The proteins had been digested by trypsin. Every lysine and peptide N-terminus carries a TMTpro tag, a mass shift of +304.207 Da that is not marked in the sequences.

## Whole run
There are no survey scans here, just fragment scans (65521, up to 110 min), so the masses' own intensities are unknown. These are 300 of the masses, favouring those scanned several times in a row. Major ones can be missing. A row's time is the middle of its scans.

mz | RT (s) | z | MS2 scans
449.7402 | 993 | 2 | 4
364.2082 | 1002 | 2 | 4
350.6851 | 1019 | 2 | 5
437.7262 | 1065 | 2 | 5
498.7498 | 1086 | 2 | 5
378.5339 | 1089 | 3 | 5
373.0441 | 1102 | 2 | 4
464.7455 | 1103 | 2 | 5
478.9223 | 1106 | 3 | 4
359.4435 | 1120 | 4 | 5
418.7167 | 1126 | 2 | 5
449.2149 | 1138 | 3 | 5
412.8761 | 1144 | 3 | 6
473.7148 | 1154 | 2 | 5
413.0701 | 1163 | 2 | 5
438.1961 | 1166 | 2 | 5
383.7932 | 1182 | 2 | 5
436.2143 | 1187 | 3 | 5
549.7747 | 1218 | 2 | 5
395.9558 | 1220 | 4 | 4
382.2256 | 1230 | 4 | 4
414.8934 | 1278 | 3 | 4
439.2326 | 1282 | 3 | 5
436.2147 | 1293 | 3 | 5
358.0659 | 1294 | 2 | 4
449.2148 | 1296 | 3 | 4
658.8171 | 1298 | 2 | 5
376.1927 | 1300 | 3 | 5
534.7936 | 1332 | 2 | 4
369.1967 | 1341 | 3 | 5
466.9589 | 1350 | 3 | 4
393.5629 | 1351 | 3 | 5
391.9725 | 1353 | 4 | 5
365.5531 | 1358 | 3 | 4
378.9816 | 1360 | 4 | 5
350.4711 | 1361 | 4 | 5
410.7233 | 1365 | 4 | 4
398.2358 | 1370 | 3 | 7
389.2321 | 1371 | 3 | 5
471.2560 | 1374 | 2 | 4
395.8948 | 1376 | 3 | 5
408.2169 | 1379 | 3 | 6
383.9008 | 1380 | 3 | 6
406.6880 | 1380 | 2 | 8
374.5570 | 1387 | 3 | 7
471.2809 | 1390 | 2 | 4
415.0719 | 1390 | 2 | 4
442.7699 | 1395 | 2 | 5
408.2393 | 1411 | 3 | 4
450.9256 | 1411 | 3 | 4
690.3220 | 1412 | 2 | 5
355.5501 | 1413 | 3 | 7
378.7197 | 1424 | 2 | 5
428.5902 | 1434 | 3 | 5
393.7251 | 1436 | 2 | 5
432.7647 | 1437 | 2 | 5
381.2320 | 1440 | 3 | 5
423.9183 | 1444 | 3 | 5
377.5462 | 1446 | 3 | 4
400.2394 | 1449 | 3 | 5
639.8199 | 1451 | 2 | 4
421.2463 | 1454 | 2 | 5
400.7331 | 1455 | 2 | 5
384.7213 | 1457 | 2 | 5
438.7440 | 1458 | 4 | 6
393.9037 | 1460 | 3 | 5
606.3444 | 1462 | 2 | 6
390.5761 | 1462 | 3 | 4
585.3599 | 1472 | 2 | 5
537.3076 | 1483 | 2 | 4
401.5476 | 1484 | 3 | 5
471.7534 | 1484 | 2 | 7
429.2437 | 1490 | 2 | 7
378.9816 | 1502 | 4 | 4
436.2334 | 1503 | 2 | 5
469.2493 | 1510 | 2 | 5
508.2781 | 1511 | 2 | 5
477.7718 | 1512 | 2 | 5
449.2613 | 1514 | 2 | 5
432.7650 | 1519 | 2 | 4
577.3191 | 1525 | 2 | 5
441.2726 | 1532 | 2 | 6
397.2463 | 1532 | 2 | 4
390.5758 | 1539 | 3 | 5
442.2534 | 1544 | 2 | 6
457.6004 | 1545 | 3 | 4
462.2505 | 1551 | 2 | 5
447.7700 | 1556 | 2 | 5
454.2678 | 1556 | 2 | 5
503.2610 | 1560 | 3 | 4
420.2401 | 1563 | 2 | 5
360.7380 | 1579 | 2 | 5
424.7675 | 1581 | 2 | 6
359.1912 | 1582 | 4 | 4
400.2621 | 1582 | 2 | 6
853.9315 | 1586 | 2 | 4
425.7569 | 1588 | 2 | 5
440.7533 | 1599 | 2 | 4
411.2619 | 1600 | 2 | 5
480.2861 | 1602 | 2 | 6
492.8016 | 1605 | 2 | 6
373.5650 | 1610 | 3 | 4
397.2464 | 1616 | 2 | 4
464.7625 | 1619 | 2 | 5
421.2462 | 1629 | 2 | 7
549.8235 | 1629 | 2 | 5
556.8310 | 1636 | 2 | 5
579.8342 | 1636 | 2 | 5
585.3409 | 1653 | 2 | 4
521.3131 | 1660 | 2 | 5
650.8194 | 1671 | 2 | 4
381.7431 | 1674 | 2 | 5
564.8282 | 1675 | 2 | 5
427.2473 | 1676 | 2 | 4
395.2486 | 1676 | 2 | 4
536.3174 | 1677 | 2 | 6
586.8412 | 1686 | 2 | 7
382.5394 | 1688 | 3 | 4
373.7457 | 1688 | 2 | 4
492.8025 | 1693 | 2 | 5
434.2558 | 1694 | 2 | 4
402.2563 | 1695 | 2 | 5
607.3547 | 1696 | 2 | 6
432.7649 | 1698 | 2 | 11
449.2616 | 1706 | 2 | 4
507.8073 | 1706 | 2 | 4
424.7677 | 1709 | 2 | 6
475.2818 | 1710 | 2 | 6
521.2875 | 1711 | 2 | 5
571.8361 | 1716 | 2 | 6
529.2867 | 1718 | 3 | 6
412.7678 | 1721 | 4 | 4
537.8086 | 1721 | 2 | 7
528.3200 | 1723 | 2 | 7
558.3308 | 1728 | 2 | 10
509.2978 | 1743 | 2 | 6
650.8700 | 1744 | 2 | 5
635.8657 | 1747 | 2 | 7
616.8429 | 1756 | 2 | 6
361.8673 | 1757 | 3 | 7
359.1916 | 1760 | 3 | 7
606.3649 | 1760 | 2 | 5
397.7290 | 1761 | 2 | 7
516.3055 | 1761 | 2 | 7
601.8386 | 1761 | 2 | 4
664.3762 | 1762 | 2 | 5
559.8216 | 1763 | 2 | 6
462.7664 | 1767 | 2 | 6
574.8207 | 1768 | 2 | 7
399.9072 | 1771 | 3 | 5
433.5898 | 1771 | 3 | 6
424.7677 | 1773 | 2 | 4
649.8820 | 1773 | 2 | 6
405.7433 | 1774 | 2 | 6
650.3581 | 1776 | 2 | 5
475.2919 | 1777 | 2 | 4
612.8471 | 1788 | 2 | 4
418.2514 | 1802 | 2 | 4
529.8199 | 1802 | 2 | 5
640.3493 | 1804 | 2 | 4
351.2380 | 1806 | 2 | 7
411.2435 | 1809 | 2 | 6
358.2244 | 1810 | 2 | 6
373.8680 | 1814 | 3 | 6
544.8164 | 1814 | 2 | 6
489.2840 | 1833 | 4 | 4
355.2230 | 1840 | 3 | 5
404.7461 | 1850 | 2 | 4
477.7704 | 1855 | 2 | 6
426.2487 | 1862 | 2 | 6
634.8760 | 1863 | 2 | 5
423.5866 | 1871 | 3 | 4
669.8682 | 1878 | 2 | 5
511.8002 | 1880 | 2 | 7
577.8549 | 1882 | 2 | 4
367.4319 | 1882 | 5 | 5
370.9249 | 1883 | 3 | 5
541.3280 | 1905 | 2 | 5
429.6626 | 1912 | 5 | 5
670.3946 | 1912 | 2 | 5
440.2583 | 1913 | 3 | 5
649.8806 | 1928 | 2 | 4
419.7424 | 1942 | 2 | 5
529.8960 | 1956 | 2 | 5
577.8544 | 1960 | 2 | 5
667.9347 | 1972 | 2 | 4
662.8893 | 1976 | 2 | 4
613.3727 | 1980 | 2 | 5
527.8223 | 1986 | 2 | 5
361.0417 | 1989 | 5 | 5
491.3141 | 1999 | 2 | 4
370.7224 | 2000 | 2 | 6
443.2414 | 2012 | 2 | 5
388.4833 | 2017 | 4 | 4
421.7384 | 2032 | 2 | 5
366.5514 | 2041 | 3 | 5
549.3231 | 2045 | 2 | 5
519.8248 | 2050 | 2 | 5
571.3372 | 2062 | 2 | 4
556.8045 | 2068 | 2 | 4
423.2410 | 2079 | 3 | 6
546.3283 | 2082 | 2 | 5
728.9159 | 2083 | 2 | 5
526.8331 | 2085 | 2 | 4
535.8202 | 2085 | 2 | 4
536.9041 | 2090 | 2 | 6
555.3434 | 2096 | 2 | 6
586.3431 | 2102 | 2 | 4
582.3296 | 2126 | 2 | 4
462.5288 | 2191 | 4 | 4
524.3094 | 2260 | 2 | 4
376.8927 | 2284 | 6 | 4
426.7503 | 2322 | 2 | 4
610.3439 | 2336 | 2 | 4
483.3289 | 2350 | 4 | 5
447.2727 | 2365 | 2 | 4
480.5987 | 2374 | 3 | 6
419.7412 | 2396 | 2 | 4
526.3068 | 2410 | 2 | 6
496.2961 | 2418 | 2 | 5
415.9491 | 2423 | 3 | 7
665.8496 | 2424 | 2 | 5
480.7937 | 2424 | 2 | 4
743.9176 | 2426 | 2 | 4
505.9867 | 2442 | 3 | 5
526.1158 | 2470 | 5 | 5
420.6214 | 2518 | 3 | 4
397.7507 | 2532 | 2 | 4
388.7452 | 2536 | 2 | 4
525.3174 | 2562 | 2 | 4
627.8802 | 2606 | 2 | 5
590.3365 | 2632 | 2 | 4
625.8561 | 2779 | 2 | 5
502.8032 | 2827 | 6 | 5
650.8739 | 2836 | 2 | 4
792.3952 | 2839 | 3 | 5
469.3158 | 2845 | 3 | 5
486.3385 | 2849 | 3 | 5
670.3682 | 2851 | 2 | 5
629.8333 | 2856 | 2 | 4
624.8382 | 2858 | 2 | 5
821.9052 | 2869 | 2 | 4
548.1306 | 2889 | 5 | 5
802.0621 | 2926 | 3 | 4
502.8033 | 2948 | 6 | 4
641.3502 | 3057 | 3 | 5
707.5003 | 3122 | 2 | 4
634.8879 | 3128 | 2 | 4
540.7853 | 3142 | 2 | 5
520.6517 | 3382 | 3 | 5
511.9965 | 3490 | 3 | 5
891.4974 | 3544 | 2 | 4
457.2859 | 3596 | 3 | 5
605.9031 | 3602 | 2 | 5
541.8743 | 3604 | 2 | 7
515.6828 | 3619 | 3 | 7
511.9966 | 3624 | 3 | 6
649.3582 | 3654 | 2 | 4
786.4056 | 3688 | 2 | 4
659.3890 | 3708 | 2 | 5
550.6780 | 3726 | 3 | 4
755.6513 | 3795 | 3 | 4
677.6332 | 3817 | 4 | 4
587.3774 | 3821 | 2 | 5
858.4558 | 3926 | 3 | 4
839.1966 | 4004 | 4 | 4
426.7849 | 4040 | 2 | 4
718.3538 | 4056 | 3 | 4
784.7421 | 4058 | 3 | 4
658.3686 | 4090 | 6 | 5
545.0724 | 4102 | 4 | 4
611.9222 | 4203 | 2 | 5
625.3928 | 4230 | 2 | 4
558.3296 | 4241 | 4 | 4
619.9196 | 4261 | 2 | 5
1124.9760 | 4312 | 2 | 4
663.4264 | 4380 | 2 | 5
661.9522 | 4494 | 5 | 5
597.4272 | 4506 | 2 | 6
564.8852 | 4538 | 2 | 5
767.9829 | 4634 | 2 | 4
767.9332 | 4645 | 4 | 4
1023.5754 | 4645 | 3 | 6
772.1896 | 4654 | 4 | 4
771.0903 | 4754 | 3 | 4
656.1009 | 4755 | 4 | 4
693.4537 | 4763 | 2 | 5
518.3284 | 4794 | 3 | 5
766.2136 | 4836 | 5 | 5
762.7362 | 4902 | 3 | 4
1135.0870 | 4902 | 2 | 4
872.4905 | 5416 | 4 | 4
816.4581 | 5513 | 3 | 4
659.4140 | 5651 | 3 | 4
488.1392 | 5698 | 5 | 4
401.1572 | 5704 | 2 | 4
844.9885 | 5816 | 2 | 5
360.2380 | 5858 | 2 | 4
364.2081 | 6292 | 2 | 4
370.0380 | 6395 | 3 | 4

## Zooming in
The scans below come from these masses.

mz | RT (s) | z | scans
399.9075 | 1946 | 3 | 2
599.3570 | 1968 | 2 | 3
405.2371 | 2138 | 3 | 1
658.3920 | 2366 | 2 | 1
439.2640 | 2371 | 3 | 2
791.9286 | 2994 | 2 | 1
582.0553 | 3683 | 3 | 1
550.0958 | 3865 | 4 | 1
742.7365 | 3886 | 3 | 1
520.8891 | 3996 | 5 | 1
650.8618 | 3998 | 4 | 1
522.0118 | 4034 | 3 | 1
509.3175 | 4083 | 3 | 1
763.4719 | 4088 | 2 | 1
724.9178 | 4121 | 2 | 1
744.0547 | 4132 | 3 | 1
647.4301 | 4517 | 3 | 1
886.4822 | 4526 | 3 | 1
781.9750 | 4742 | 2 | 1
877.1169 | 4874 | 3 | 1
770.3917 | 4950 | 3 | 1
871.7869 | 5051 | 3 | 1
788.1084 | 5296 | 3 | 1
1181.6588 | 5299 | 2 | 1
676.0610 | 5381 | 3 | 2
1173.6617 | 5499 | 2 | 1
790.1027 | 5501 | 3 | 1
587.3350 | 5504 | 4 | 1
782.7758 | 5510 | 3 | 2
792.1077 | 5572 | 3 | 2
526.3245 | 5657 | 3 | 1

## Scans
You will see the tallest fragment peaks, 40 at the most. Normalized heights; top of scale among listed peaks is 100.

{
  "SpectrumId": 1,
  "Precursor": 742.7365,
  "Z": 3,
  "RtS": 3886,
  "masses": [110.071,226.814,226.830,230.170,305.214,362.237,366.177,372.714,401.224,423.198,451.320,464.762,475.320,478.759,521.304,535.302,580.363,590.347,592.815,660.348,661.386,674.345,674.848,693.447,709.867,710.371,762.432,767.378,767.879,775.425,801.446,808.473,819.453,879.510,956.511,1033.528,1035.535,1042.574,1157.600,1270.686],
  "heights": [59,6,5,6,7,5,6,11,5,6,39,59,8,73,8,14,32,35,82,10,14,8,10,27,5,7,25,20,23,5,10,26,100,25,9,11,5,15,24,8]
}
Call: GIDATGHIDYADLEK
Probability: 0.99
Also possible: none
Interpreted peaks:
| m/z | ion |
|---|---|
| 110.071 | imm(H) |
| 305.214 | whole tag |
| 362.237 | b1 |
| 366.177 | int. HID |
| 423.198 | int. GHID |
| 451.320 | y1 |
| 475.320 | b2 |
| 478.759 | b7^2 |
| 535.302 | b8^2 |
| 580.363 | y2 |
| 590.347 | b3 |
| 592.815 | b9^2 |
| 661.386 | b4 |
| 674.345 | b10^2 |
| 674.848 | b10^2 iso1 |
| 693.447 | y3 |
| 709.867 | b11^2 |
| 710.371 | b11^2 iso1 |
| 762.432 | b5 |
| 767.378 | b12^2 |
| 767.879 | b12^2 iso1 |
| 801.446 | b6-H2O |
| 808.473 | y4 |
| 819.453 | b6 |
| 879.510 | y5 |
| 956.511 | b7 |
| 1042.574 | y6 |
| 1157.600 | y7 |
| 1270.686 | y8 |

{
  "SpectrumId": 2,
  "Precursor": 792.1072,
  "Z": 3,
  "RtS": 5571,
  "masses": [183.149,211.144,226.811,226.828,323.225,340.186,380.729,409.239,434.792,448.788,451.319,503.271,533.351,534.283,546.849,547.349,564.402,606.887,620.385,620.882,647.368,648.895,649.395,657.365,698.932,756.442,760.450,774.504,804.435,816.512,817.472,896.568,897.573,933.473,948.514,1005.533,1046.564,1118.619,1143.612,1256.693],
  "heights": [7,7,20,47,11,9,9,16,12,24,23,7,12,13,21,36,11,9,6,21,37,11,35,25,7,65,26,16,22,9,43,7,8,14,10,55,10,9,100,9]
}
Call: S[+27.9949]NLIGMGILPLEFPQGVTR
Probability: 0.90
Also possible: none
Interpreted peaks:
| m/z | ion |
|---|---|
| 183.149 | int. LP-CO |
| 211.144 | int. LP |
| 340.186 | int. PLE |
| 534.283 | b2 |
| 647.368 | b3 |
| 657.365 | y6 |
| 760.450 | b4 |
| 804.435 | y7 |
| 817.472 | b5 |
| 933.473 | y8 |
| 948.514 | b6 |
| 1005.533 | b7 |
| 1046.564 | y9 |
| 1118.619 | b8 |
| 1143.612 | y10 |
| 1256.693 | y11 |

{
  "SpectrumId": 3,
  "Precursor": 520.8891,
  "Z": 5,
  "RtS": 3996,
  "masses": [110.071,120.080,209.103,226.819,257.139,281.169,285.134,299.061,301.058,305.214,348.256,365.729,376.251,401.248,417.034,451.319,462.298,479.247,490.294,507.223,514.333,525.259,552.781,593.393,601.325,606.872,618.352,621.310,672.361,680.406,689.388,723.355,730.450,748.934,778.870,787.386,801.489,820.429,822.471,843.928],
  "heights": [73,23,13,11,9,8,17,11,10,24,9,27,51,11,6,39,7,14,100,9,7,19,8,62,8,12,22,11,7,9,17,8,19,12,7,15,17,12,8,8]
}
Call: ANAGAMHFHFGQLIAHAAK
Probability: 0.99
Also possible: none
Interpreted peaks:
| m/z | ion |
|---|---|
| 110.071 | imm(H) |
| 120.080 | imm(F) |
| 209.103 | int. AH |
| 257.139 | int. HF-CO |
| 285.134 | int. HF |
| 305.214 | whole tag |
| 348.256 | a1 |
| 365.729 | y4^2 |
| 376.251 | b1 |
| 401.248 | y5^2 |
| 451.319 | y1 |
| 462.298 | a2 |
| 479.247 | b7^2 |
| 490.294 | b2 |
| 514.333 | y7^2 |
| 525.259 | b12^3 |
| 552.781 | b8^2 |
| 593.393 | y3 |
| 601.325 | b4-NH3 |
| 606.872 | y9^2 |
| 618.352 | b4 |
| 621.310 | b9^2 |
| 672.361 | b5-NH3 |
| 680.406 | y10^2 |
| 689.388 | b5 |
| 723.355 | b11^2 |
| 730.450 | y4 |
| 748.934 | y11^2 |
| 778.870 | b12-NH3^2 |
| 787.386 | b12^2 |
| 801.489 | y5 |
| 820.429 | b6 |
| 822.471 | y12^2 |
| 843.928 | b13^2 |

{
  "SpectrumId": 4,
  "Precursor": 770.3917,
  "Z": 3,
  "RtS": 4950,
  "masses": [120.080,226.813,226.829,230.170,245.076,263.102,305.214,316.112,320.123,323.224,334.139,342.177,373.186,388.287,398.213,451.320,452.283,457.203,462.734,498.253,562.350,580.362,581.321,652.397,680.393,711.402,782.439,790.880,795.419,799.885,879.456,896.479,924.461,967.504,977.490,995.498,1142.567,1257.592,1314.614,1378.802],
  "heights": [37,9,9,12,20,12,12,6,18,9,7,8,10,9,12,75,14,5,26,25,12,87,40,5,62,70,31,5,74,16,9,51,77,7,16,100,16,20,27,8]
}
Call: FEVDEAFDGVNAMEK
Probability: 0.99
Also possible: none
Interpreted peaks:
| m/z | ion |
|---|---|
| 120.080 | imm(F) |
| 245.076 | int. DE |
| 263.102 | int. FD |
| 305.214 | whole tag |
| 316.112 | int. DEA |
| 320.123 | int. FDG |
| 334.139 | int. AFD |
| 342.177 | int. GVNA |
| 451.320 | y1 |
| 452.283 | b1 |
| 562.350 | y2-H2O |
| 580.362 | y2 |
| 581.321 | b2 |
| 652.397 | a3 |
| 680.393 | b3 |
| 711.402 | y3 |
| 782.439 | y4 |
| 795.419 | b4 |
| 879.456 | y5-NH3 |
| 896.479 | y5 |
| 924.461 | b5 |
| 967.504 | a6 |
| 977.490 | b6-H2O |
| 995.498 | b6 |
| 1142.567 | b7 |
| 1257.592 | b8 |
| 1314.614 | b9 |

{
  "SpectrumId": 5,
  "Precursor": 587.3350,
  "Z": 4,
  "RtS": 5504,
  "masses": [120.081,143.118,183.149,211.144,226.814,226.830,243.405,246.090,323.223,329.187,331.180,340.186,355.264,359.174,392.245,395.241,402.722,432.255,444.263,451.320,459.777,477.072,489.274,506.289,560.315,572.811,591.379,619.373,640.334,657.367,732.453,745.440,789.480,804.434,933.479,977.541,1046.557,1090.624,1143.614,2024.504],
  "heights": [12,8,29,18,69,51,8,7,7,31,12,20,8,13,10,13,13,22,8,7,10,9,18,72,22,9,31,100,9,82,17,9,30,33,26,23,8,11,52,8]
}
Relative to scan 2, this peptide measures about 27.99 Da lighter. Recurring here: scan 2's y6, y7, y8, y9 and y10. Shifted by that mass: that scan's b2 to 506.289, b3 to 619.373, b4 to 732.453, b5 to 789.480, b7 to 977.541.
Call: SNLIGMGILPLEFPQGVTR
Probability: 0.99
Also possible: none
Interpreted peaks:
| m/z | ion |
|---|---|
| 120.081 | imm(F) |
| 183.149 | int. LP-CO |
| 211.144 | int. LP |
| 246.090 | int. GMG |
| 329.187 | y6^2 |
| 340.186 | int. PLE |
| 359.174 | int. IGMG |
| 392.245 | b1 |
| 402.722 | y7^2 |
| 432.255 | y4 |
| 506.289 | b2 |
| 560.315 | y5 |
| 591.379 | a3 |
| 619.373 | b3 |
| 640.334 | y6-NH3 |
| 657.367 | y6 |
| 732.453 | b4 |
| 789.480 | b5 |
| 804.434 | y7 |
| 933.479 | y8 |
| 977.541 | b7 |
| 1046.557 | y9 |
| 1090.624 | b8 |
| 1143.614 | y10 |

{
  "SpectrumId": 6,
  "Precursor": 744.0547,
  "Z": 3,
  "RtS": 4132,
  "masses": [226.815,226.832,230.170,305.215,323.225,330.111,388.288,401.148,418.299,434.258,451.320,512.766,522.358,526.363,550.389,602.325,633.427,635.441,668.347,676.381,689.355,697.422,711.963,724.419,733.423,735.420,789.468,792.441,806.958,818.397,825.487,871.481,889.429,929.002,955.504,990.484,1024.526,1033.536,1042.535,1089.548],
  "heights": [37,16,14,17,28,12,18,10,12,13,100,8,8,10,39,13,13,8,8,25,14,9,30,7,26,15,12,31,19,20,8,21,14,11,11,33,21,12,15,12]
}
Call: LTSEGYSVVTAESGAEGLR
Probability: 0.99
Also possible: none
Interpreted peaks:
| m/z | ion |
|---|---|
| 305.215 | whole tag |
| 418.299 | b1 |
| 602.325 | y6 |
| 689.355 | y7 |
| 735.420 | b4 |
| 792.441 | b5 |
| 818.397 | y8 |
| 889.429 | y9 |
| 955.504 | b6 |
| 990.484 | y10 |
| 1024.526 | b7-H2O |
| 1042.535 | b7 |
| 1089.548 | y11 |

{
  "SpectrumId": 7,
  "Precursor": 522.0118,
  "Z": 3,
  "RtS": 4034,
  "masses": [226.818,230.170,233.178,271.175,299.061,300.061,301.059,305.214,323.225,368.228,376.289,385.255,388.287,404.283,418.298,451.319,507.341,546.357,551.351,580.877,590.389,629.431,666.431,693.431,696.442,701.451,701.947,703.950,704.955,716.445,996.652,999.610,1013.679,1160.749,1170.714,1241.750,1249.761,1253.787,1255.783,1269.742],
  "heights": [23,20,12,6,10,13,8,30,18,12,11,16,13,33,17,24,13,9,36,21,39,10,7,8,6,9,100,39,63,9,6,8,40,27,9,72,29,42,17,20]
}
Call: VFPVKPLR
Probability: 0.90
Also possible: none
Interpreted peaks:
| m/z | ion |
|---|---|
| 271.175 | y2-NH3 |
| 305.214 | whole tag |
| 368.228 | y3-NH3 |
| 376.289 | a1 |
| 385.255 | y3 |
| 404.283 | b1 |
| 507.341 | y6^2 |
| 551.351 | b2 |
| 580.877 | y7^2 |
| 590.389 | b5^2 |
| 629.431 | int. PVK |
| 996.652 | y6-NH3 |
| 1013.679 | y6 |
| 1160.749 | y7 |

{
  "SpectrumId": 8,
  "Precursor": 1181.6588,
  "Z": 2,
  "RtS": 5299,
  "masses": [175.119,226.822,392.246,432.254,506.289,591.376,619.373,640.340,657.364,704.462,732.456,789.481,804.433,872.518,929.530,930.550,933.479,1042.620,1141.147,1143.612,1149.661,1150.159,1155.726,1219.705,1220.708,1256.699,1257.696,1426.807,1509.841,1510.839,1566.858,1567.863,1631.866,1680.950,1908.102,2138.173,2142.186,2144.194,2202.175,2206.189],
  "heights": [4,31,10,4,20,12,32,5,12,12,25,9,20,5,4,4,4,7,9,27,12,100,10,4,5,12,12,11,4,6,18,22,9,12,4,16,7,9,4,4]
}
Against scan 5, this peptide measures about 15.99 Da heavier. Recurring here: that scan's b3, b4, b5, y4, y6, y7, y8 and y10.
Call: SNLIGM[+15.9949]GILPLEFPQGVTR
Probability: 0.99
Also possible: none
Interpreted peaks:
| m/z | ion |
|---|---|
| 175.119 | y1 |
| 392.246 | b1 |
| 432.254 | y4 |
| 506.289 | b2 |
| 591.376 | a3 |
| 619.373 | b3 |
| 640.340 | y6-NH3 |
| 657.364 | y6 |
| 704.462 | a4 |
| 732.456 | b4 |
| 789.481 | b5 |
| 804.433 | y7 |
| 872.518 | b6-CH4SO |
| 929.530 | b7-CH4SO |
| 933.479 | y8 |
| 1042.620 | b8-CH4SO |
| 1143.612 | y10 |
| 1149.661 | precursor-CH4SO^2 |
| 1219.705 | b9 |
| 1220.708 | b9 iso1 |
| 1256.699 | y11 |
| 1257.696 | y11 iso1 |
| 1426.807 | y13 |
| 1509.841 | y14-CH4SO |
| 1510.839 | y14-CH4SO iso1 |
| 1566.858 | y15-CH4SO |
| 1567.863 | y15-CH4SO iso1 |

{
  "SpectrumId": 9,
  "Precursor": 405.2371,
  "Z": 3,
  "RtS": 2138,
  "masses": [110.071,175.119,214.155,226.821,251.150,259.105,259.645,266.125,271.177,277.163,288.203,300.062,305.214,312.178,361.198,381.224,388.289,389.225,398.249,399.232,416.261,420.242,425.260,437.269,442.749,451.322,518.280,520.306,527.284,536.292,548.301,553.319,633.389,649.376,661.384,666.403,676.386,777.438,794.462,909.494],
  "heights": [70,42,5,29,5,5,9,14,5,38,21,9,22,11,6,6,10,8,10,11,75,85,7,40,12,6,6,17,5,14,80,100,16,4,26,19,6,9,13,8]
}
Call: DQLHQLR
Probability: 0.99
Also possible: none
Interpreted peaks:
| m/z | ion |
|---|---|
| 110.071 | imm(H) |
| 175.119 | y1 |
| 251.150 | int. LH |
| 266.125 | int. HQ |
| 271.177 | y2-NH3 |
| 277.163 | y4^2 |
| 288.203 | y2 |
| 305.214 | whole tag |
| 389.225 | y6-NH3^2 |
| 398.249 | y3-H2O |
| 399.232 | precursor-H2O^3 |
| 416.261 | y3 |
| 420.242 | b1 |
| 536.292 | y4-NH3 |
| 548.301 | b2 |
| 553.319 | y4 |
| 633.389 | a3 |
| 649.376 | y5-NH3 |
| 661.384 | b3 |
| 666.403 | y5 |
| 777.438 | y6-NH3 |
| 794.462 | y6 |

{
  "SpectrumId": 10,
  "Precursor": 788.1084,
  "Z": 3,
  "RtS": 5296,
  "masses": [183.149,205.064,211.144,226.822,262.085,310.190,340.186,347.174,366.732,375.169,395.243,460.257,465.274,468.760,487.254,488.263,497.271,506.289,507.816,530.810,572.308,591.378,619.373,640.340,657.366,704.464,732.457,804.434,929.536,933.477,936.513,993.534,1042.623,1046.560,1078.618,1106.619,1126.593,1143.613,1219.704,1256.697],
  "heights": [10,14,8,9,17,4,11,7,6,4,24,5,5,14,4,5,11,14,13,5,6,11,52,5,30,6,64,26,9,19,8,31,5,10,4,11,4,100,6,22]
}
Same neutral mass as scan 8, at another charge and at about the same time. Shared peaks include that scan's b3, b4, b9, y6, y7, y8, y10 and y11.
Call: SNLIGM[+15.9949]GILPLEFPQGVTR
Probability: 0.99
Also possible: none
Interpreted peaks:
| m/z | ion |
|---|---|
| 183.149 | int. LP-CO |
| 205.064 | int. GM[+15.9949] |
| 211.144 | int. LP |
| 262.085 | int. GM[+15.9949]G |
| 340.186 | int. PLE |
| 375.169 | int. IGM[+15.9949]G |
| 487.254 | int. PLEF |
| 506.289 | b2 |
| 572.308 | y10^2 |
| 591.378 | a3 |
| 619.373 | b3 |
| 640.340 | y6-NH3 |
| 657.366 | y6 |
| 704.464 | a4 |
| 732.457 | b4 |
| 804.434 | y7 |
| 929.536 | b7-CH4SO |
| 933.477 | y8 |
| 936.513 | b6 |
| 993.534 | b7 |
| 1042.623 | b8-CH4SO |
| 1046.560 | y9 |
| 1078.618 | a8 |
| 1106.619 | b8 |
| 1126.593 | y10-NH3 |
| 1143.613 | y10 |
| 1219.704 | b9 |
| 1256.697 | y11 |

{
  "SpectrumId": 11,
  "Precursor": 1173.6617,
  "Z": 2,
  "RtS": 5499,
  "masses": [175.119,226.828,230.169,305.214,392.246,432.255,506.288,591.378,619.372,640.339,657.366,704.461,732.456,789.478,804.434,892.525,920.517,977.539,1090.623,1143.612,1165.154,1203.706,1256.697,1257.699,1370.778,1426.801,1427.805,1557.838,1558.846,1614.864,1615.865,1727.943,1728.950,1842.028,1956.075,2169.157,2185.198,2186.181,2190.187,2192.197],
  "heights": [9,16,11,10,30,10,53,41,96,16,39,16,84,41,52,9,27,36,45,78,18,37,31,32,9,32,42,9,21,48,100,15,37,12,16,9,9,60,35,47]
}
The same neutral mass as scan 5, at another charge and at about the same time. The peaks in common include that scan's b4, b5, b7, b8, y4, y6, y7 and y10.
Call: SNLIGMGILPLEFPQGVTR
Probability: 0.99
Also possible: none
Interpreted peaks:
| m/z | ion |
|---|---|
| 175.119 | y1 |
| 305.214 | whole tag |
| 392.246 | b1 |
| 432.255 | y4 |
| 506.288 | b2 |
| 591.378 | a3 |
| 619.372 | b3 |
| 640.339 | y6-NH3 |
| 657.366 | y6 |
| 704.461 | a4 |
| 732.456 | b4 |
| 789.478 | b5 |
| 804.434 | y7 |
| 892.525 | a6 |
| 920.517 | b6 |
| 977.539 | b7 |
| 1090.623 | b8 |
| 1143.612 | y10 |
| 1165.154 | precursor-NH3^2 |
| 1203.706 | b9 |
| 1256.697 | y11 |
| 1257.699 | y11 iso1 |
| 1426.801 | y13 |
| 1427.805 | y13 iso1 |
| 1557.838 | y14 |
| 1614.864 | y15 |
| 1727.943 | y16 |

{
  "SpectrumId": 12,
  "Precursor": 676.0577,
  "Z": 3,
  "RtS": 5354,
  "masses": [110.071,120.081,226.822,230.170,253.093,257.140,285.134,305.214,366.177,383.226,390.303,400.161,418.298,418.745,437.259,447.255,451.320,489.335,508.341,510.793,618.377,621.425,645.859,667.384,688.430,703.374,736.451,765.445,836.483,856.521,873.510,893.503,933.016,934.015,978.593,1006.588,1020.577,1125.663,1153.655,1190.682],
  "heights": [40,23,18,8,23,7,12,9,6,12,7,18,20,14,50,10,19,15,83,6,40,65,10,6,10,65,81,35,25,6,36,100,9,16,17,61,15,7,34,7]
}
Call: LAEFAGLFHDIGK
Probability: 0.99
Also possible: none
Interpreted peaks:
| m/z | ion |
|---|---|
| 110.071 | imm(H) |
| 120.081 | imm(F) |
| 253.093 | int. HD |
| 257.140 | int. FH-CO |
| 285.134 | int. FH |
| 305.214 | whole tag |
| 366.177 | int. HDI |
| 390.303 | a1 |
| 400.161 | int. FHD |
| 418.298 | b1 |
| 437.259 | y5^2 |
| 451.320 | y1 |
| 489.335 | b2 |
| 508.341 | y2 |
| 510.793 | y6^2 |
| 618.377 | b3 |
| 621.425 | y3 |
| 645.859 | b9^2 |
| 703.374 | b10^2 |
| 736.451 | y4 |
| 765.445 | b4 |
| 836.483 | b5 |
| 873.510 | y5 |
| 893.503 | b6 |
| 978.593 | a7 |
| 1006.588 | b7 |
| 1020.577 | y6 |
| 1125.663 | a8 |
| 1153.655 | b8 |
| 1190.682 | y8 |

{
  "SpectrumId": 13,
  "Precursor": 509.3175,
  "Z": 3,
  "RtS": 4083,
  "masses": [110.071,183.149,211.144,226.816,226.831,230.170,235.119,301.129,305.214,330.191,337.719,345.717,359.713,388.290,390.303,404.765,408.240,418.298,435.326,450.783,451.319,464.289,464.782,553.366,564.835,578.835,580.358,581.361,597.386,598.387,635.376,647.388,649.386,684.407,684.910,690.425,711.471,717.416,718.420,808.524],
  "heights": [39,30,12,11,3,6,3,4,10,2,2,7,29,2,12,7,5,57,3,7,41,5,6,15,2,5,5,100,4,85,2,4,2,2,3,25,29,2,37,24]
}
Call: LYHPLFK
Probability: 0.99
Also possible: none
Interpreted peaks:
| m/z | ion |
|---|---|
| 110.071 | imm(H) |
| 183.149 | int. PL-CO |
| 211.144 | int. PL |
| 235.119 | int. HP |
| 301.129 | int. YH |
| 305.214 | whole tag |
| 359.713 | b3^2 |
| 390.303 | a1 |
| 404.765 | y4^2 |
| 408.240 | b4^2 |
| 418.298 | b1 |
| 451.319 | y1 |
| 464.782 | b5^2 |
| 553.366 | a2 |
| 581.361 | b2 |
| 598.387 | y2 |
| 690.425 | a3 |
| 711.471 | y3 |
| 718.420 | b3 |
| 808.524 | y4 |

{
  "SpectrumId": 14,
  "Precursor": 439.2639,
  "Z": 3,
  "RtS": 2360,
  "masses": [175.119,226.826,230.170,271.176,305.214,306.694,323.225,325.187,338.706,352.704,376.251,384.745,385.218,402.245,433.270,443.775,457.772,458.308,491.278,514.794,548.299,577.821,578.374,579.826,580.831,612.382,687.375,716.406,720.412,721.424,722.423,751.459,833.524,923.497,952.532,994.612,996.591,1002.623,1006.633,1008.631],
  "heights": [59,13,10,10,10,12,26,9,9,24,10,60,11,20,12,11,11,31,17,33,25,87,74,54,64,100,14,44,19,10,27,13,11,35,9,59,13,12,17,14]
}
Call: AGDRPINLR
Probability: 0.99
Also possible: none
Interpreted peaks:
| m/z | ion |
|---|---|
| 175.119 | y1 |
| 271.176 | y2-NH3 |
| 305.214 | whole tag |
| 306.694 | y5^2 |
| 325.187 | int. PIN |
| 352.704 | b4^2 |
| 376.251 | b1 |
| 384.745 | y6^2 |
| 385.218 | y3-NH3 |
| 402.245 | y3 |
| 433.270 | b2 |
| 457.772 | b6^2 |
| 514.794 | b7^2 |
| 548.299 | b3 |
| 612.382 | y5 |
| 687.375 | b4-NH3 |
| 751.459 | y6-NH3 |
| 923.497 | y8-NH3 |

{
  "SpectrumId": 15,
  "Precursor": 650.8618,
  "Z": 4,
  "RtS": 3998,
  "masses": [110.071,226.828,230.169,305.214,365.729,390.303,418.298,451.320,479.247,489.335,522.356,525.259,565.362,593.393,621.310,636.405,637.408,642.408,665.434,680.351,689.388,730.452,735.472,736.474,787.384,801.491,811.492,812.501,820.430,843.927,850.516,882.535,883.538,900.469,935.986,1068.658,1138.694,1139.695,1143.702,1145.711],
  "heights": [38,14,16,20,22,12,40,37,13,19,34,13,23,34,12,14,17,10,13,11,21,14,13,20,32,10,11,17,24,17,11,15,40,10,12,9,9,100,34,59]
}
Same neutral mass as scan 3, at another charge and at about the same time. Recurring here: scan 3's b12^2, b12^3, b13^2, y1, y3, y4, y4^2 and y5.
Call: ANAGAMHFHFGQLIAHAAK
Probability: 0.99
Also possible: none
Interpreted peaks:
| m/z | ion |
|---|---|
| 110.071 | imm(H) |
| 305.214 | whole tag |
| 365.729 | y4^2 |
| 451.320 | y1 |
| 479.247 | b7^2 |
| 522.356 | y2 |
| 525.259 | b12^3 |
| 593.393 | y3 |
| 621.310 | b9^2 |
| 689.388 | b5 |
| 730.452 | y4 |
| 787.384 | b12^2 |
| 801.491 | y5 |
| 820.430 | b6 |
| 843.927 | b13^2 |
| 900.469 | b14^2 |
| 935.986 | b15^2 |
| 1138.694 | y8-NH3 |

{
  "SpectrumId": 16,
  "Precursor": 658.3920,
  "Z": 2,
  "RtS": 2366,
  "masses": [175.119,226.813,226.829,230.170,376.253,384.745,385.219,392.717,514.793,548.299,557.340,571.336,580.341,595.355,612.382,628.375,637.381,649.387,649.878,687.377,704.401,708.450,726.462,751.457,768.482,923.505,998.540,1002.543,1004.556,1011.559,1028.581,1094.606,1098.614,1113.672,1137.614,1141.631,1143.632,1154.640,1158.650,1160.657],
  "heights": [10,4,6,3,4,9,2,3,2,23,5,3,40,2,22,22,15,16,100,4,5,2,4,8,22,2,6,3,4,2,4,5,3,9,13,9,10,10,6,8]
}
Same neutral mass as scan 14, at another charge and at about the same time. Recurring here: that scan's b1, b3, b7^2, y1, y5 and y6^2.
Call: AGDRPINLR
Probability: 0.99
Also possible: none
Interpreted peaks:
| m/z | ion |
|---|---|
| 175.119 | y1 |
| 376.253 | b1 |
| 384.745 | y6^2 |
| 385.219 | y3-NH3 |
| 392.717 | b5-NH3^2 |
| 514.793 | b7^2 |
| 548.299 | b3 |
| 571.336 | b8^2 |
| 595.355 | y5-NH3 |
| 612.382 | y5 |
| 649.387 | precursor-H2O^2 |
| 649.878 | precursor-NH3^2 |
| 687.377 | b4-NH3 |
| 704.401 | b4 |
| 751.457 | y6-NH3 |
| 768.482 | y6 |
| 923.505 | y8-NH3 |
| 1011.559 | b7-NH3 |
| 1028.581 | b7 |

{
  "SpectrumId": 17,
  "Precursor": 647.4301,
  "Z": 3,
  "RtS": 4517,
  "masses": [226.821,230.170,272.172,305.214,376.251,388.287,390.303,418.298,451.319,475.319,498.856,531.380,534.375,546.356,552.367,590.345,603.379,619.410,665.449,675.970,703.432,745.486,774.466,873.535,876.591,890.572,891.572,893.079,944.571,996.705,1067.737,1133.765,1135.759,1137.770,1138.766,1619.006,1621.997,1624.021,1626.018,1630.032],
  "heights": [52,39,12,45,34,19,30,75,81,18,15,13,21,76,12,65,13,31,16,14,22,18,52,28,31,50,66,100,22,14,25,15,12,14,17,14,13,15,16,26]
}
Call: AVDLAVALKK
Probability: 0.99
Also possible: none
Interpreted peaks:
| m/z | ion |
|---|---|
| 305.214 | whole tag |
| 376.251 | b1 |
| 451.319 | y1 |
| 475.319 | b2 |
| 498.856 | y3^2 |
| 534.375 | y4^2 |
| 590.345 | b3 |
| 675.970 | y7^2 |
| 703.432 | b4 |
| 745.486 | b9^2 |
| 774.466 | b5 |
| 873.535 | b6 |
| 944.571 | b7 |
| 996.705 | y3 |
| 1067.737 | y4 |

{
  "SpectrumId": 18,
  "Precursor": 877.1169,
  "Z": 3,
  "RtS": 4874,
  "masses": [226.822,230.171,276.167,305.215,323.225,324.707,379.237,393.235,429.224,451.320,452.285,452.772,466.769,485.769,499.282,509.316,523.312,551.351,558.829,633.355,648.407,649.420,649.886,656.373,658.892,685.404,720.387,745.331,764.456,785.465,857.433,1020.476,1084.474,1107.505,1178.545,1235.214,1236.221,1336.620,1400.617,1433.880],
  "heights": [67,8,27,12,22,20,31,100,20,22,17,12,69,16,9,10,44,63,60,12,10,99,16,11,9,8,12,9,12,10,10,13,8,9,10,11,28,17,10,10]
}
Call: FVPHFIALSAASPYM[+15.9949]QGTDTR
Probability: 0.99
Also possible: none
Interpreted peaks:
| m/z | ion |
|---|---|
| 276.167 | y2 |
| 305.215 | whole tag |
| 393.235 | b4^2 |
| 452.285 | b1 |
| 466.769 | b5^2 |
| 523.312 | b6^2 |
| 551.351 | b2 |
| 558.829 | b7^2 |
| 648.407 | b3 |
| 649.886 | b9-H2O^2 |
| 658.892 | b9^2 |
| 685.404 | b10-H2O^2 |
| 785.465 | b4 |
| 1020.476 | y9-CH4SO |
| 1084.474 | y9 |
| 1107.505 | y10-CH4SO |
| 1178.545 | y11-CH4SO |
| 1336.620 | y13-CH4SO |
| 1400.617 | y13 |

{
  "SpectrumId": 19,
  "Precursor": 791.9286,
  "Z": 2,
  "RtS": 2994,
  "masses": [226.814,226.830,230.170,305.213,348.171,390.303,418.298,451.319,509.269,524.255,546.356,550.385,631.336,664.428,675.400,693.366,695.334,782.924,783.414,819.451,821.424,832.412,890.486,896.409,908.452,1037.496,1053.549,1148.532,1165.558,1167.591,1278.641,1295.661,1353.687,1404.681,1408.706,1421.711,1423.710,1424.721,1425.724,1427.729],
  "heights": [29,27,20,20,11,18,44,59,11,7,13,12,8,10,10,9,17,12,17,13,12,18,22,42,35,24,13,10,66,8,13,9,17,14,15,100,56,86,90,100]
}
Call: IQESGAYNQLR
Probability: 0.99
Also possible: none
Interpreted peaks:
| m/z | ion |
|---|---|
| 305.213 | whole tag |
| 390.303 | a1 |
| 418.298 | b1 |
| 546.356 | b2 |
| 675.400 | b3 |
| 693.366 | y5 |
| 782.924 | precursor-H2O^2 |
| 783.414 | precursor-NH3^2 |
| 819.451 | b5 |
| 821.424 | y7 |
| 890.486 | b6 |
| 908.452 | y8 |
| 1037.496 | y9 |
| 1053.549 | b7 |
| 1148.532 | y10-NH3 |
| 1165.558 | y10 |
| 1167.591 | b8 |
| 1295.661 | b9 |

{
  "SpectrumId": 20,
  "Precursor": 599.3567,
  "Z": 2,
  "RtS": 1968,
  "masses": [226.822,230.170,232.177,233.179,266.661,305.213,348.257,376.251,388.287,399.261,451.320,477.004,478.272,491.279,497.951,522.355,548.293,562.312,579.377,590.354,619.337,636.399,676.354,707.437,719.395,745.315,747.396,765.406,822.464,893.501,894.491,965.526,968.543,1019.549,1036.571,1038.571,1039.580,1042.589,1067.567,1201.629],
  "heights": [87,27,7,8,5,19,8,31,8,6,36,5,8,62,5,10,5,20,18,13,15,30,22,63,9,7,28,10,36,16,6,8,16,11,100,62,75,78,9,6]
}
Call: ADAGGAK
Probability: 0.99
Also possible: none
Interpreted peaks:
| m/z | ion |
|---|---|
| 305.213 | whole tag |
| 348.257 | a1 |
| 376.251 | b1 |
| 451.320 | y1 |
| 491.279 | b2 |
| 522.355 | y2 |
| 562.312 | b3 |
| 579.377 | y3 |
| 590.354 | precursor-H2O^2 |
| 619.337 | b4 |
| 636.399 | y4 |
| 676.354 | b5 |
| 707.437 | y5 |
| 719.395 | a6 |
| 747.396 | b6 |
| 822.464 | y6 |

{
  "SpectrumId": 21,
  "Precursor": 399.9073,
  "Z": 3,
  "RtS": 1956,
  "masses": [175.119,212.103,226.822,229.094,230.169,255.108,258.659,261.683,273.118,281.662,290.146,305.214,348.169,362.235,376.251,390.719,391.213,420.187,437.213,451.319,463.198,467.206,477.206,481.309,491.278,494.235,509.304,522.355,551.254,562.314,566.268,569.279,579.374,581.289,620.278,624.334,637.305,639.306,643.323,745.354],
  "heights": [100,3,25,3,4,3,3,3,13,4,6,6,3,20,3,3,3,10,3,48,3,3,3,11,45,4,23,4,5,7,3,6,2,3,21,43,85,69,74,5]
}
The same neutral mass as scan 20, in a different charge state and at about the same time. Shared peaks include scan 20's b1, b2, b3, y1, y2 and y3.
Call: ADAGGAK
Probability: 0.98
Also possible: none
Interpreted peaks:
| m/z | ion |
|---|---|
| 261.683 | y2^2 |
| 305.214 | whole tag |
| 376.251 | b1 |
| 451.319 | y1 |
| 491.278 | b2 |
| 522.355 | y2 |
| 562.314 | b3 |
| 579.374 | y3 |

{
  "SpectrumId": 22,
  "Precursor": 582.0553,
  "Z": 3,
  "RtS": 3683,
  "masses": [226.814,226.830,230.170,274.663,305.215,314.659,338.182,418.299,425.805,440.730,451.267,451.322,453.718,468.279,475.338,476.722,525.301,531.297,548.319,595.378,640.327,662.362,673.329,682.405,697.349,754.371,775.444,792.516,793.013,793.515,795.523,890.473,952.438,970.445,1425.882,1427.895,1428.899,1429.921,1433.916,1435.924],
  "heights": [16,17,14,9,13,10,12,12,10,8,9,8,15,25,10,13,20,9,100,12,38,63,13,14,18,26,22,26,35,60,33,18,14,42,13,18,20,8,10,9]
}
Call: LKVLSSGK
Probability: 0.90
Also possible: none
Interpreted peaks:
| m/z | ion |
|---|---|
| 305.215 | whole tag |
| 418.299 | b1 |
| 425.805 | b2^2 |
| 451.322 | y1 |
| 475.338 | b3^2 |
| 595.378 | y3 |
| 682.405 | y4 |
Likely also present: YGDGGTDINPLYR/3 at m/z 582.30, with y2 338.182, y3 451.267, b2 525.301, y4 548.319, b3 640.327, y5 662.362, b4 697.349, b5 754.371, y6 775.444, y7 890.473, b7 970.445

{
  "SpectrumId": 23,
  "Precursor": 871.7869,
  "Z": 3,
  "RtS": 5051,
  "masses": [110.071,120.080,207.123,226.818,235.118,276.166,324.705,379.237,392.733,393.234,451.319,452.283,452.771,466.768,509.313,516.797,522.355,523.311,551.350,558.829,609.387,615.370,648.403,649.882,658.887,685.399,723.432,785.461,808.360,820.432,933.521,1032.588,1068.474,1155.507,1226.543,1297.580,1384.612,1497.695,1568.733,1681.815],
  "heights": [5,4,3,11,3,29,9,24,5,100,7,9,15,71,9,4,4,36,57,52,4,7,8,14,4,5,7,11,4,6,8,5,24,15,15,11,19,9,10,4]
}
Compared with scan 18, the neutral mass is about 15.99 Da lighter. Shared peaks include scan 18's b3, b4, b4^2, b5^2, b6^2, b7^2, b9^2 and y2. Shifted by that mass: that scan's y9 to 1068.474, y13 to 1384.612.
Call: FVPHFIALSAASPYMQGTDTR
Probability: 0.99
Also possible: none
Interpreted peaks:
| m/z | ion |
|---|---|
| 110.071 | imm(H) |
| 120.080 | imm(F) |
| 207.123 | int. PH-CO |
| 235.118 | int. PH |
| 276.166 | y2 |
| 393.234 | b4^2 |
| 452.283 | b1 |
| 466.768 | b5^2 |
| 523.311 | b6^2 |
| 551.350 | b2 |
| 558.829 | b7^2 |
| 615.370 | b8^2 |
| 648.403 | b3 |
| 649.882 | b9-H2O^2 |
| 658.887 | b9^2 |
| 685.399 | b10-H2O^2 |
| 785.461 | b4 |
| 808.360 | y7 |
| 1068.474 | y9 |
| 1155.507 | y10 |
| 1226.543 | y11 |
| 1297.580 | y12 |
| 1384.612 | y13 |
| 1497.695 | y14 |
| 1568.733 | y15 |
| 1681.815 | y16 |
Likely also present: IEDGTIVTSDIADAAINSAK/3 at m/z 871.48, with y1 451.319, y2 522.355, y3 609.387, y4 723.432, b5 820.432, b6 933.521, b7 1032.588

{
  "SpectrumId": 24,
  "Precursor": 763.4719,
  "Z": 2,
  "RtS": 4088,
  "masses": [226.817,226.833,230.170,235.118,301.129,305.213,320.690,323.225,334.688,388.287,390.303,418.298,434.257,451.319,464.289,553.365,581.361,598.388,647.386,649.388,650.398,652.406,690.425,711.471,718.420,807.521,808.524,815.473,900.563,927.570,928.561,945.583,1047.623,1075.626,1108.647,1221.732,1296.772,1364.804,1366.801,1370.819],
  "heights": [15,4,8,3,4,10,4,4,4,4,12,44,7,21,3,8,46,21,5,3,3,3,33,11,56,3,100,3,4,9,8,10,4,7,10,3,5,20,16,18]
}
The same neutral mass as scan 13, at another charge and at about the same time. Recurring here: scan 13's b1, b2, b3, y1, y2, y3 and y4.
Call: LYHPLFK
Probability: 0.99
Also possible: none
Interpreted peaks:
| m/z | ion |
|---|---|
| 235.118 | int. HP |
| 301.129 | int. YH |
| 305.213 | whole tag |
| 390.303 | a1 |
| 418.298 | b1 |
| 451.319 | y1 |
| 553.365 | a2 |
| 581.361 | b2 |
| 598.388 | y2 |
| 690.425 | a3 |
| 711.471 | y3 |
| 718.420 | b3 |
| 808.524 | y4 |
| 815.473 | b4 |
| 900.563 | a5 |
| 928.561 | b5 |
| 945.583 | y5 |
| 1047.623 | a6 |
| 1075.626 | b6 |
| 1108.647 | y6 |

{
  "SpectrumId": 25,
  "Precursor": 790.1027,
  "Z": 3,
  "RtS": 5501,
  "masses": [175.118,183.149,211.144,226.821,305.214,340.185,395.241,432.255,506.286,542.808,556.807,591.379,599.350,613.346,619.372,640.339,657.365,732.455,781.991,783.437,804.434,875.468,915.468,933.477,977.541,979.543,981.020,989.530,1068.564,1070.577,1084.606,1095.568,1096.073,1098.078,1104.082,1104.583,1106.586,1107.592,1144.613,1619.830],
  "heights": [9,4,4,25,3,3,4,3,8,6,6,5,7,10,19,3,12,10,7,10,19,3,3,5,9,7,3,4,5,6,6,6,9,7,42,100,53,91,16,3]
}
Compared with scan 5, this peptide measures about 21.98 Da heavier. Shared peaks include that scan's b2, b3, b4, b7, y4, y6 and y7.
Call: SNLIGMGILPLEFPQGVTR, carrying a sodium ion in place of a proton (+21.982 Da) at an undetermined site
Probability: 0.90
Also possible: none
Interpreted peaks:
| m/z | ion |
|---|---|
| 175.118 | y1 |
| 305.214 | whole tag |
| 432.255 | y4 |
| 506.286 | b2 |
| 591.379 | a3 |
| 619.372 | b3 |
| 640.339 | y6-NH3 |
| 657.365 | y6 |
| 732.455 | b4 |
| 804.434 | y7 |
| 875.468 | y16^2 |
| 977.541 | b7 |
| 1619.830 | y15-NH3 |

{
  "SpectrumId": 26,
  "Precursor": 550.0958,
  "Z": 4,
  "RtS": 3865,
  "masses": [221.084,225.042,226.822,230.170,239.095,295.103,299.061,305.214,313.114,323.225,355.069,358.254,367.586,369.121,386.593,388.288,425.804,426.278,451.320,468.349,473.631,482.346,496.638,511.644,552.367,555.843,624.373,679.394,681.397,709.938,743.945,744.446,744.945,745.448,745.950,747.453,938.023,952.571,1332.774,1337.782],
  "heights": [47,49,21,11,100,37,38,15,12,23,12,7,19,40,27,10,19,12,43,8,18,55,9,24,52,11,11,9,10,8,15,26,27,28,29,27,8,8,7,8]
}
Call: LKLHGFNNLTK
Probability: 0.90
Also possible: none
Interpreted peaks:
| m/z | ion |
|---|---|
| 305.214 | whole tag |
| 367.586 | b4^3 |
| 386.593 | b5^3 |
| 425.804 | b2^2 |
| 451.320 | y1 |
| 473.631 | b7^3 |
| 482.346 | b3^2 |
| 511.644 | b8^3 |
| 552.367 | y2 |
| 709.938 | b7^2 |

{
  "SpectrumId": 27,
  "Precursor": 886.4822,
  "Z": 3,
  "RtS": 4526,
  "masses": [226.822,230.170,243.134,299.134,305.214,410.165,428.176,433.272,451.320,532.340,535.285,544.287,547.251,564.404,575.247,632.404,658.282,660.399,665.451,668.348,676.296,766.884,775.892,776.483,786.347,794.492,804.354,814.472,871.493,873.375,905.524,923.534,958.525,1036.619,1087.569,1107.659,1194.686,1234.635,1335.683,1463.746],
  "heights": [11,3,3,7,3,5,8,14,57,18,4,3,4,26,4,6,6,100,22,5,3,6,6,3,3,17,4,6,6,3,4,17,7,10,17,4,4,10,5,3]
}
Call: QVQPGGSEFTQSALEETLK
Probability: 0.99
Also possible: none
Interpreted peaks:
| m/z | ion |
|---|---|
| 243.134 | int. LE |
| 299.134 | int. PGGS |
| 305.214 | whole tag |
| 428.176 | int. PGGSE |
| 433.272 | b1 |
| 451.320 | y1 |
| 532.340 | b2 |
| 564.404 | y2 |
| 575.247 | int. PGGSEF |
| 632.404 | a3 |
| 660.399 | b3 |
| 665.451 | y3 |
| 776.483 | y4-H2O |
| 794.492 | y4 |
| 814.472 | b5 |
| 871.493 | b6 |
| 905.524 | y5-H2O |
| 923.534 | y5 |
| 958.525 | b7 |
| 1036.619 | y6 |
| 1087.569 | b8 |
| 1107.659 | y7 |
| 1194.686 | y8 |
| 1234.635 | b9 |
| 1335.683 | b10 |
| 1463.746 | b11 |

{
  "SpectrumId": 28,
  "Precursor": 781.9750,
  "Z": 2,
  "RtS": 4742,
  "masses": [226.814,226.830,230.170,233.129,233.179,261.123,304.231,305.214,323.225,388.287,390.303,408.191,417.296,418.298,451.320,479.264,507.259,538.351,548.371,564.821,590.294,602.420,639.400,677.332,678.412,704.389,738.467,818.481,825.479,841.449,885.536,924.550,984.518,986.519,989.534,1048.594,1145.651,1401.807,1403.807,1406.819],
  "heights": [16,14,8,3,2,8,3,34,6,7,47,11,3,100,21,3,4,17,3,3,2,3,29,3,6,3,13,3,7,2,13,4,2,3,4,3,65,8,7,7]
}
Call: IPYFVTSK
Probability: 0.99
Also possible: none
Interpreted peaks:
| m/z | ion |
|---|---|
| 233.129 | int. PY-CO |
| 261.123 | int. PY |
| 305.214 | whole tag |
| 390.303 | a1 |
| 408.191 | int. PYF |
| 418.298 | b1 |
| 451.320 | y1 |
| 507.259 | int. PYFV |
| 538.351 | y2 |
| 564.821 | y7-NH3^2 |
| 639.400 | y3 |
| 678.412 | b3 |
| 738.467 | y4 |
| 825.479 | b4 |
| 885.536 | y5 |
| 924.550 | b5 |
| 1048.594 | y6 |
| 1145.651 | y7 |

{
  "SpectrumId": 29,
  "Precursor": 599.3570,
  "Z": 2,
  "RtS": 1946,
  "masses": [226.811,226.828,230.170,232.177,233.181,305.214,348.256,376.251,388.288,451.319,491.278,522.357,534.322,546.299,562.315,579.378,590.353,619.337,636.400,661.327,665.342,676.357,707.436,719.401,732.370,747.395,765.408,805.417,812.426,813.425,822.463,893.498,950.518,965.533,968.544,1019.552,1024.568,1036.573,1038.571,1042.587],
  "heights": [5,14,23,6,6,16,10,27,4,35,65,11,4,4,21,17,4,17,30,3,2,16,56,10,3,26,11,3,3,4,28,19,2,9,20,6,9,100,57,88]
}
Same precursor as scan 20 and at about the same time. Recurring here: that scan's b5, b6, y1, y2, y3, y4, y5 and y6.
Call: ADAGGAK
Probability: 0.99
Also possible: none
Interpreted peaks:
| m/z | ion |
|---|---|
| 305.214 | whole tag |
| 348.256 | a1 |
| 376.251 | b1 |
| 451.319 | y1 |
| 491.278 | b2 |
| 522.357 | y2 |
| 534.322 | a3 |
| 562.315 | b3 |
| 579.378 | y3 |
| 590.353 | precursor-H2O^2 |
| 619.337 | b4 |
| 636.400 | y4 |
| 676.357 | b5 |
| 707.436 | y5 |
| 719.401 | a6 |
| 747.395 | b6 |
| 822.463 | y6 |

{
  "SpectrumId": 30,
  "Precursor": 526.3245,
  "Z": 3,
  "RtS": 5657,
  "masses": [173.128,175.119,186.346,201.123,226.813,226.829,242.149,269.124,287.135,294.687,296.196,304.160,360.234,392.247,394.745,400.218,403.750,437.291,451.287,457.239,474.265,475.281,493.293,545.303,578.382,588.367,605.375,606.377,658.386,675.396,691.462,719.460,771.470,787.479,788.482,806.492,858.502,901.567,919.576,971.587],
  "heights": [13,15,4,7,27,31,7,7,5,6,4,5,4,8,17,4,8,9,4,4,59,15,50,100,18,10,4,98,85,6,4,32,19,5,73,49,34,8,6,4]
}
Call: STLLSILAGLER
Probability: 0.80
Also possible: STLLSLLAGLER - 0.20
I/L variants: identical fragment masses.
Interpreted peaks (best match):
| m/z | ion |
|---|---|
| 173.128 | int. LS-CO |
| 175.119 | y1 |
| 201.123 | int. LS |
| 242.149 | int. LAG |
| 287.135 | y2-NH3 |
| 304.160 | y2 |
| 392.247 | b1 |
| 400.218 | y3-NH3 |
| 457.239 | y4-NH3 |
| 474.265 | y4 |
| 475.281 | b2-H2O |
| 493.293 | b2 |
| 545.303 | y5 |
| 578.382 | a3 |
| 588.367 | b3-H2O |
| 606.377 | b3 |
| 658.386 | y6 |
| 691.462 | a4 |
| 719.460 | b4 |
| 771.470 | y7 |
| 788.482 | b5-H2O |
| 806.492 | b5 |
| 858.502 | y8 |
| 901.567 | b6-H2O |
| 919.576 | b6 |
| 971.587 | y9 |

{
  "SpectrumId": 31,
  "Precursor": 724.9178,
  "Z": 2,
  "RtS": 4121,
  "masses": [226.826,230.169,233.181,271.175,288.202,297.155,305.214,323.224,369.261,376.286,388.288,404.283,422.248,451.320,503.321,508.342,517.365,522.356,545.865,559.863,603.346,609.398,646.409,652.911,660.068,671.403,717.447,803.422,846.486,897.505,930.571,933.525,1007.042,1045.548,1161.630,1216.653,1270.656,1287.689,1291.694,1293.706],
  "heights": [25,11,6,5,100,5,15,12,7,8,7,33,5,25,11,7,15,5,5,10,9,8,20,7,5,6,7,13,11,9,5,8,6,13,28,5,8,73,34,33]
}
Call: VIEAESLDLR
Probability: 0.99
Also possible: none
Interpreted peaks:
| m/z | ion |
|---|---|
| 271.175 | y2-NH3 |
| 288.202 | y2 |
| 305.214 | whole tag |
| 376.286 | a1 |
| 404.283 | b1 |
| 517.365 | b2 |
| 603.346 | y5 |
| 646.409 | b3 |
| 717.447 | b4 |
| 803.422 | y7 |
| 846.486 | b5 |
| 933.525 | b6 |
| 1045.548 | y9 |
| 1161.630 | b8 |

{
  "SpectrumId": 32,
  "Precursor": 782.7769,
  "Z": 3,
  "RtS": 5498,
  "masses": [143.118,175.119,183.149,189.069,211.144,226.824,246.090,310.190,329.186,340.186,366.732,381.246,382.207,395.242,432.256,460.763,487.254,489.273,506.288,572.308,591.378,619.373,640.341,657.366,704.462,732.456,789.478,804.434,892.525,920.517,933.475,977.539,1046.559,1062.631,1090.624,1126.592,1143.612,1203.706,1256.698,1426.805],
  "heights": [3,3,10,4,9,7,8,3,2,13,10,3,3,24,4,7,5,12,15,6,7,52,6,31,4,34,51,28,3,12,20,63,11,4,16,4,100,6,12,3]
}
The same neutral mass as scan 11, in a different charge state and at about the same time. The peaks in common include scan 11's b9, y1, y4, y6, y7, y10, y11 and y13.
Call: SNLIGMGILPLEFPQGVTR
Probability: 0.99
Also possible: none
Interpreted peaks:
| m/z | ion |
|---|---|
| 175.119 | y1 |
| 183.149 | int. LP-CO |
| 189.069 | int. GM |
| 211.144 | int. LP |
| 246.090 | int. GMG |
| 329.186 | y6^2 |
| 340.186 | int. PLE |
| 381.246 | int. GILP |
| 382.207 | int. PQGV |
| 432.256 | y4 |
| 487.254 | int. PLEF |
| 506.288 | b2 |
| 572.308 | y10^2 |
| 591.378 | a3 |
| 619.373 | b3 |
| 640.341 | y6-NH3 |
| 657.366 | y6 |
| 704.462 | a4 |
| 732.456 | b4 |
| 789.478 | b5 |
| 804.434 | y7 |
| 892.525 | a6 |
| 920.517 | b6 |
| 933.475 | y8 |
| 977.539 | b7 |
| 1046.559 | y9 |
| 1062.631 | a8 |
| 1090.624 | b8 |
| 1126.592 | y10-NH3 |
| 1143.612 | y10 |
| 1203.706 | b9 |
| 1256.698 | y11 |
| 1426.805 | y13 |

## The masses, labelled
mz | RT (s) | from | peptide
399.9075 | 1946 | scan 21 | ADAGGAK
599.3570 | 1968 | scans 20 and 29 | ADAGGAK
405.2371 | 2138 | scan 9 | DQLHQLR
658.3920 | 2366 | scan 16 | AGDRPINLR
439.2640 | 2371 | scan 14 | AGDRPINLR
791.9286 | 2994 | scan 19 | IQESGAYNQLR
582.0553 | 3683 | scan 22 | LKVLSSGK
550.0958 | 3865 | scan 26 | LKLHGFNNLTK
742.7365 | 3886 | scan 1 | GIDATGHIDYADLEK
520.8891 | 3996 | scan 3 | ANAGAMHFHFGQLIAHAAK
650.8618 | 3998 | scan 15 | ANAGAMHFHFGQLIAHAAK
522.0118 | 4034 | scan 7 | VFPVKPLR
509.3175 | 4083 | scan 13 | LYHPLFK
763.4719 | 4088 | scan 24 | LYHPLFK
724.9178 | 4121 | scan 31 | VIEAESLDLR
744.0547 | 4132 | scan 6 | LTSEGYSVVTAESGAEGLR
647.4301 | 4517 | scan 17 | AVDLAVALKK
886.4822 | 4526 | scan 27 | QVQPGGSEFTQSALEETLK
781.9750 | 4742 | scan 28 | IPYFVTSK
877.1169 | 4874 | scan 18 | FVPHFIALSAASPYM[+15.9949]QGTDTR
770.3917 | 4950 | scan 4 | FEVDEAFDGVNAMEK
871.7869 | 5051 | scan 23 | FVPHFIALSAASPYMQGTDTR
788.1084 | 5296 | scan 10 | SNLIGM[+15.9949]GILPLEFPQGVTR
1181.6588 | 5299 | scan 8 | SNLIGM[+15.9949]GILPLEFPQGVTR
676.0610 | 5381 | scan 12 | LAEFAGLFHDIGK
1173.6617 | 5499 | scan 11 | SNLIGMGILPLEFPQGVTR
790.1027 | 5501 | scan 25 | SNLIGMGILPLEFPQGVTR + a sodium ion in place of a proton (+21.982 Da) (site open)
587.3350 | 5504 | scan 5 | SNLIGMGILPLEFPQGVTR
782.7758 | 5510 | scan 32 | SNLIGMGILPLEFPQGVTR
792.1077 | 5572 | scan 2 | S[+27.9949]NLIGMGILPLEFPQGVTR
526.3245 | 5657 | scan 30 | STLLSILAGLER (I or L uncertain)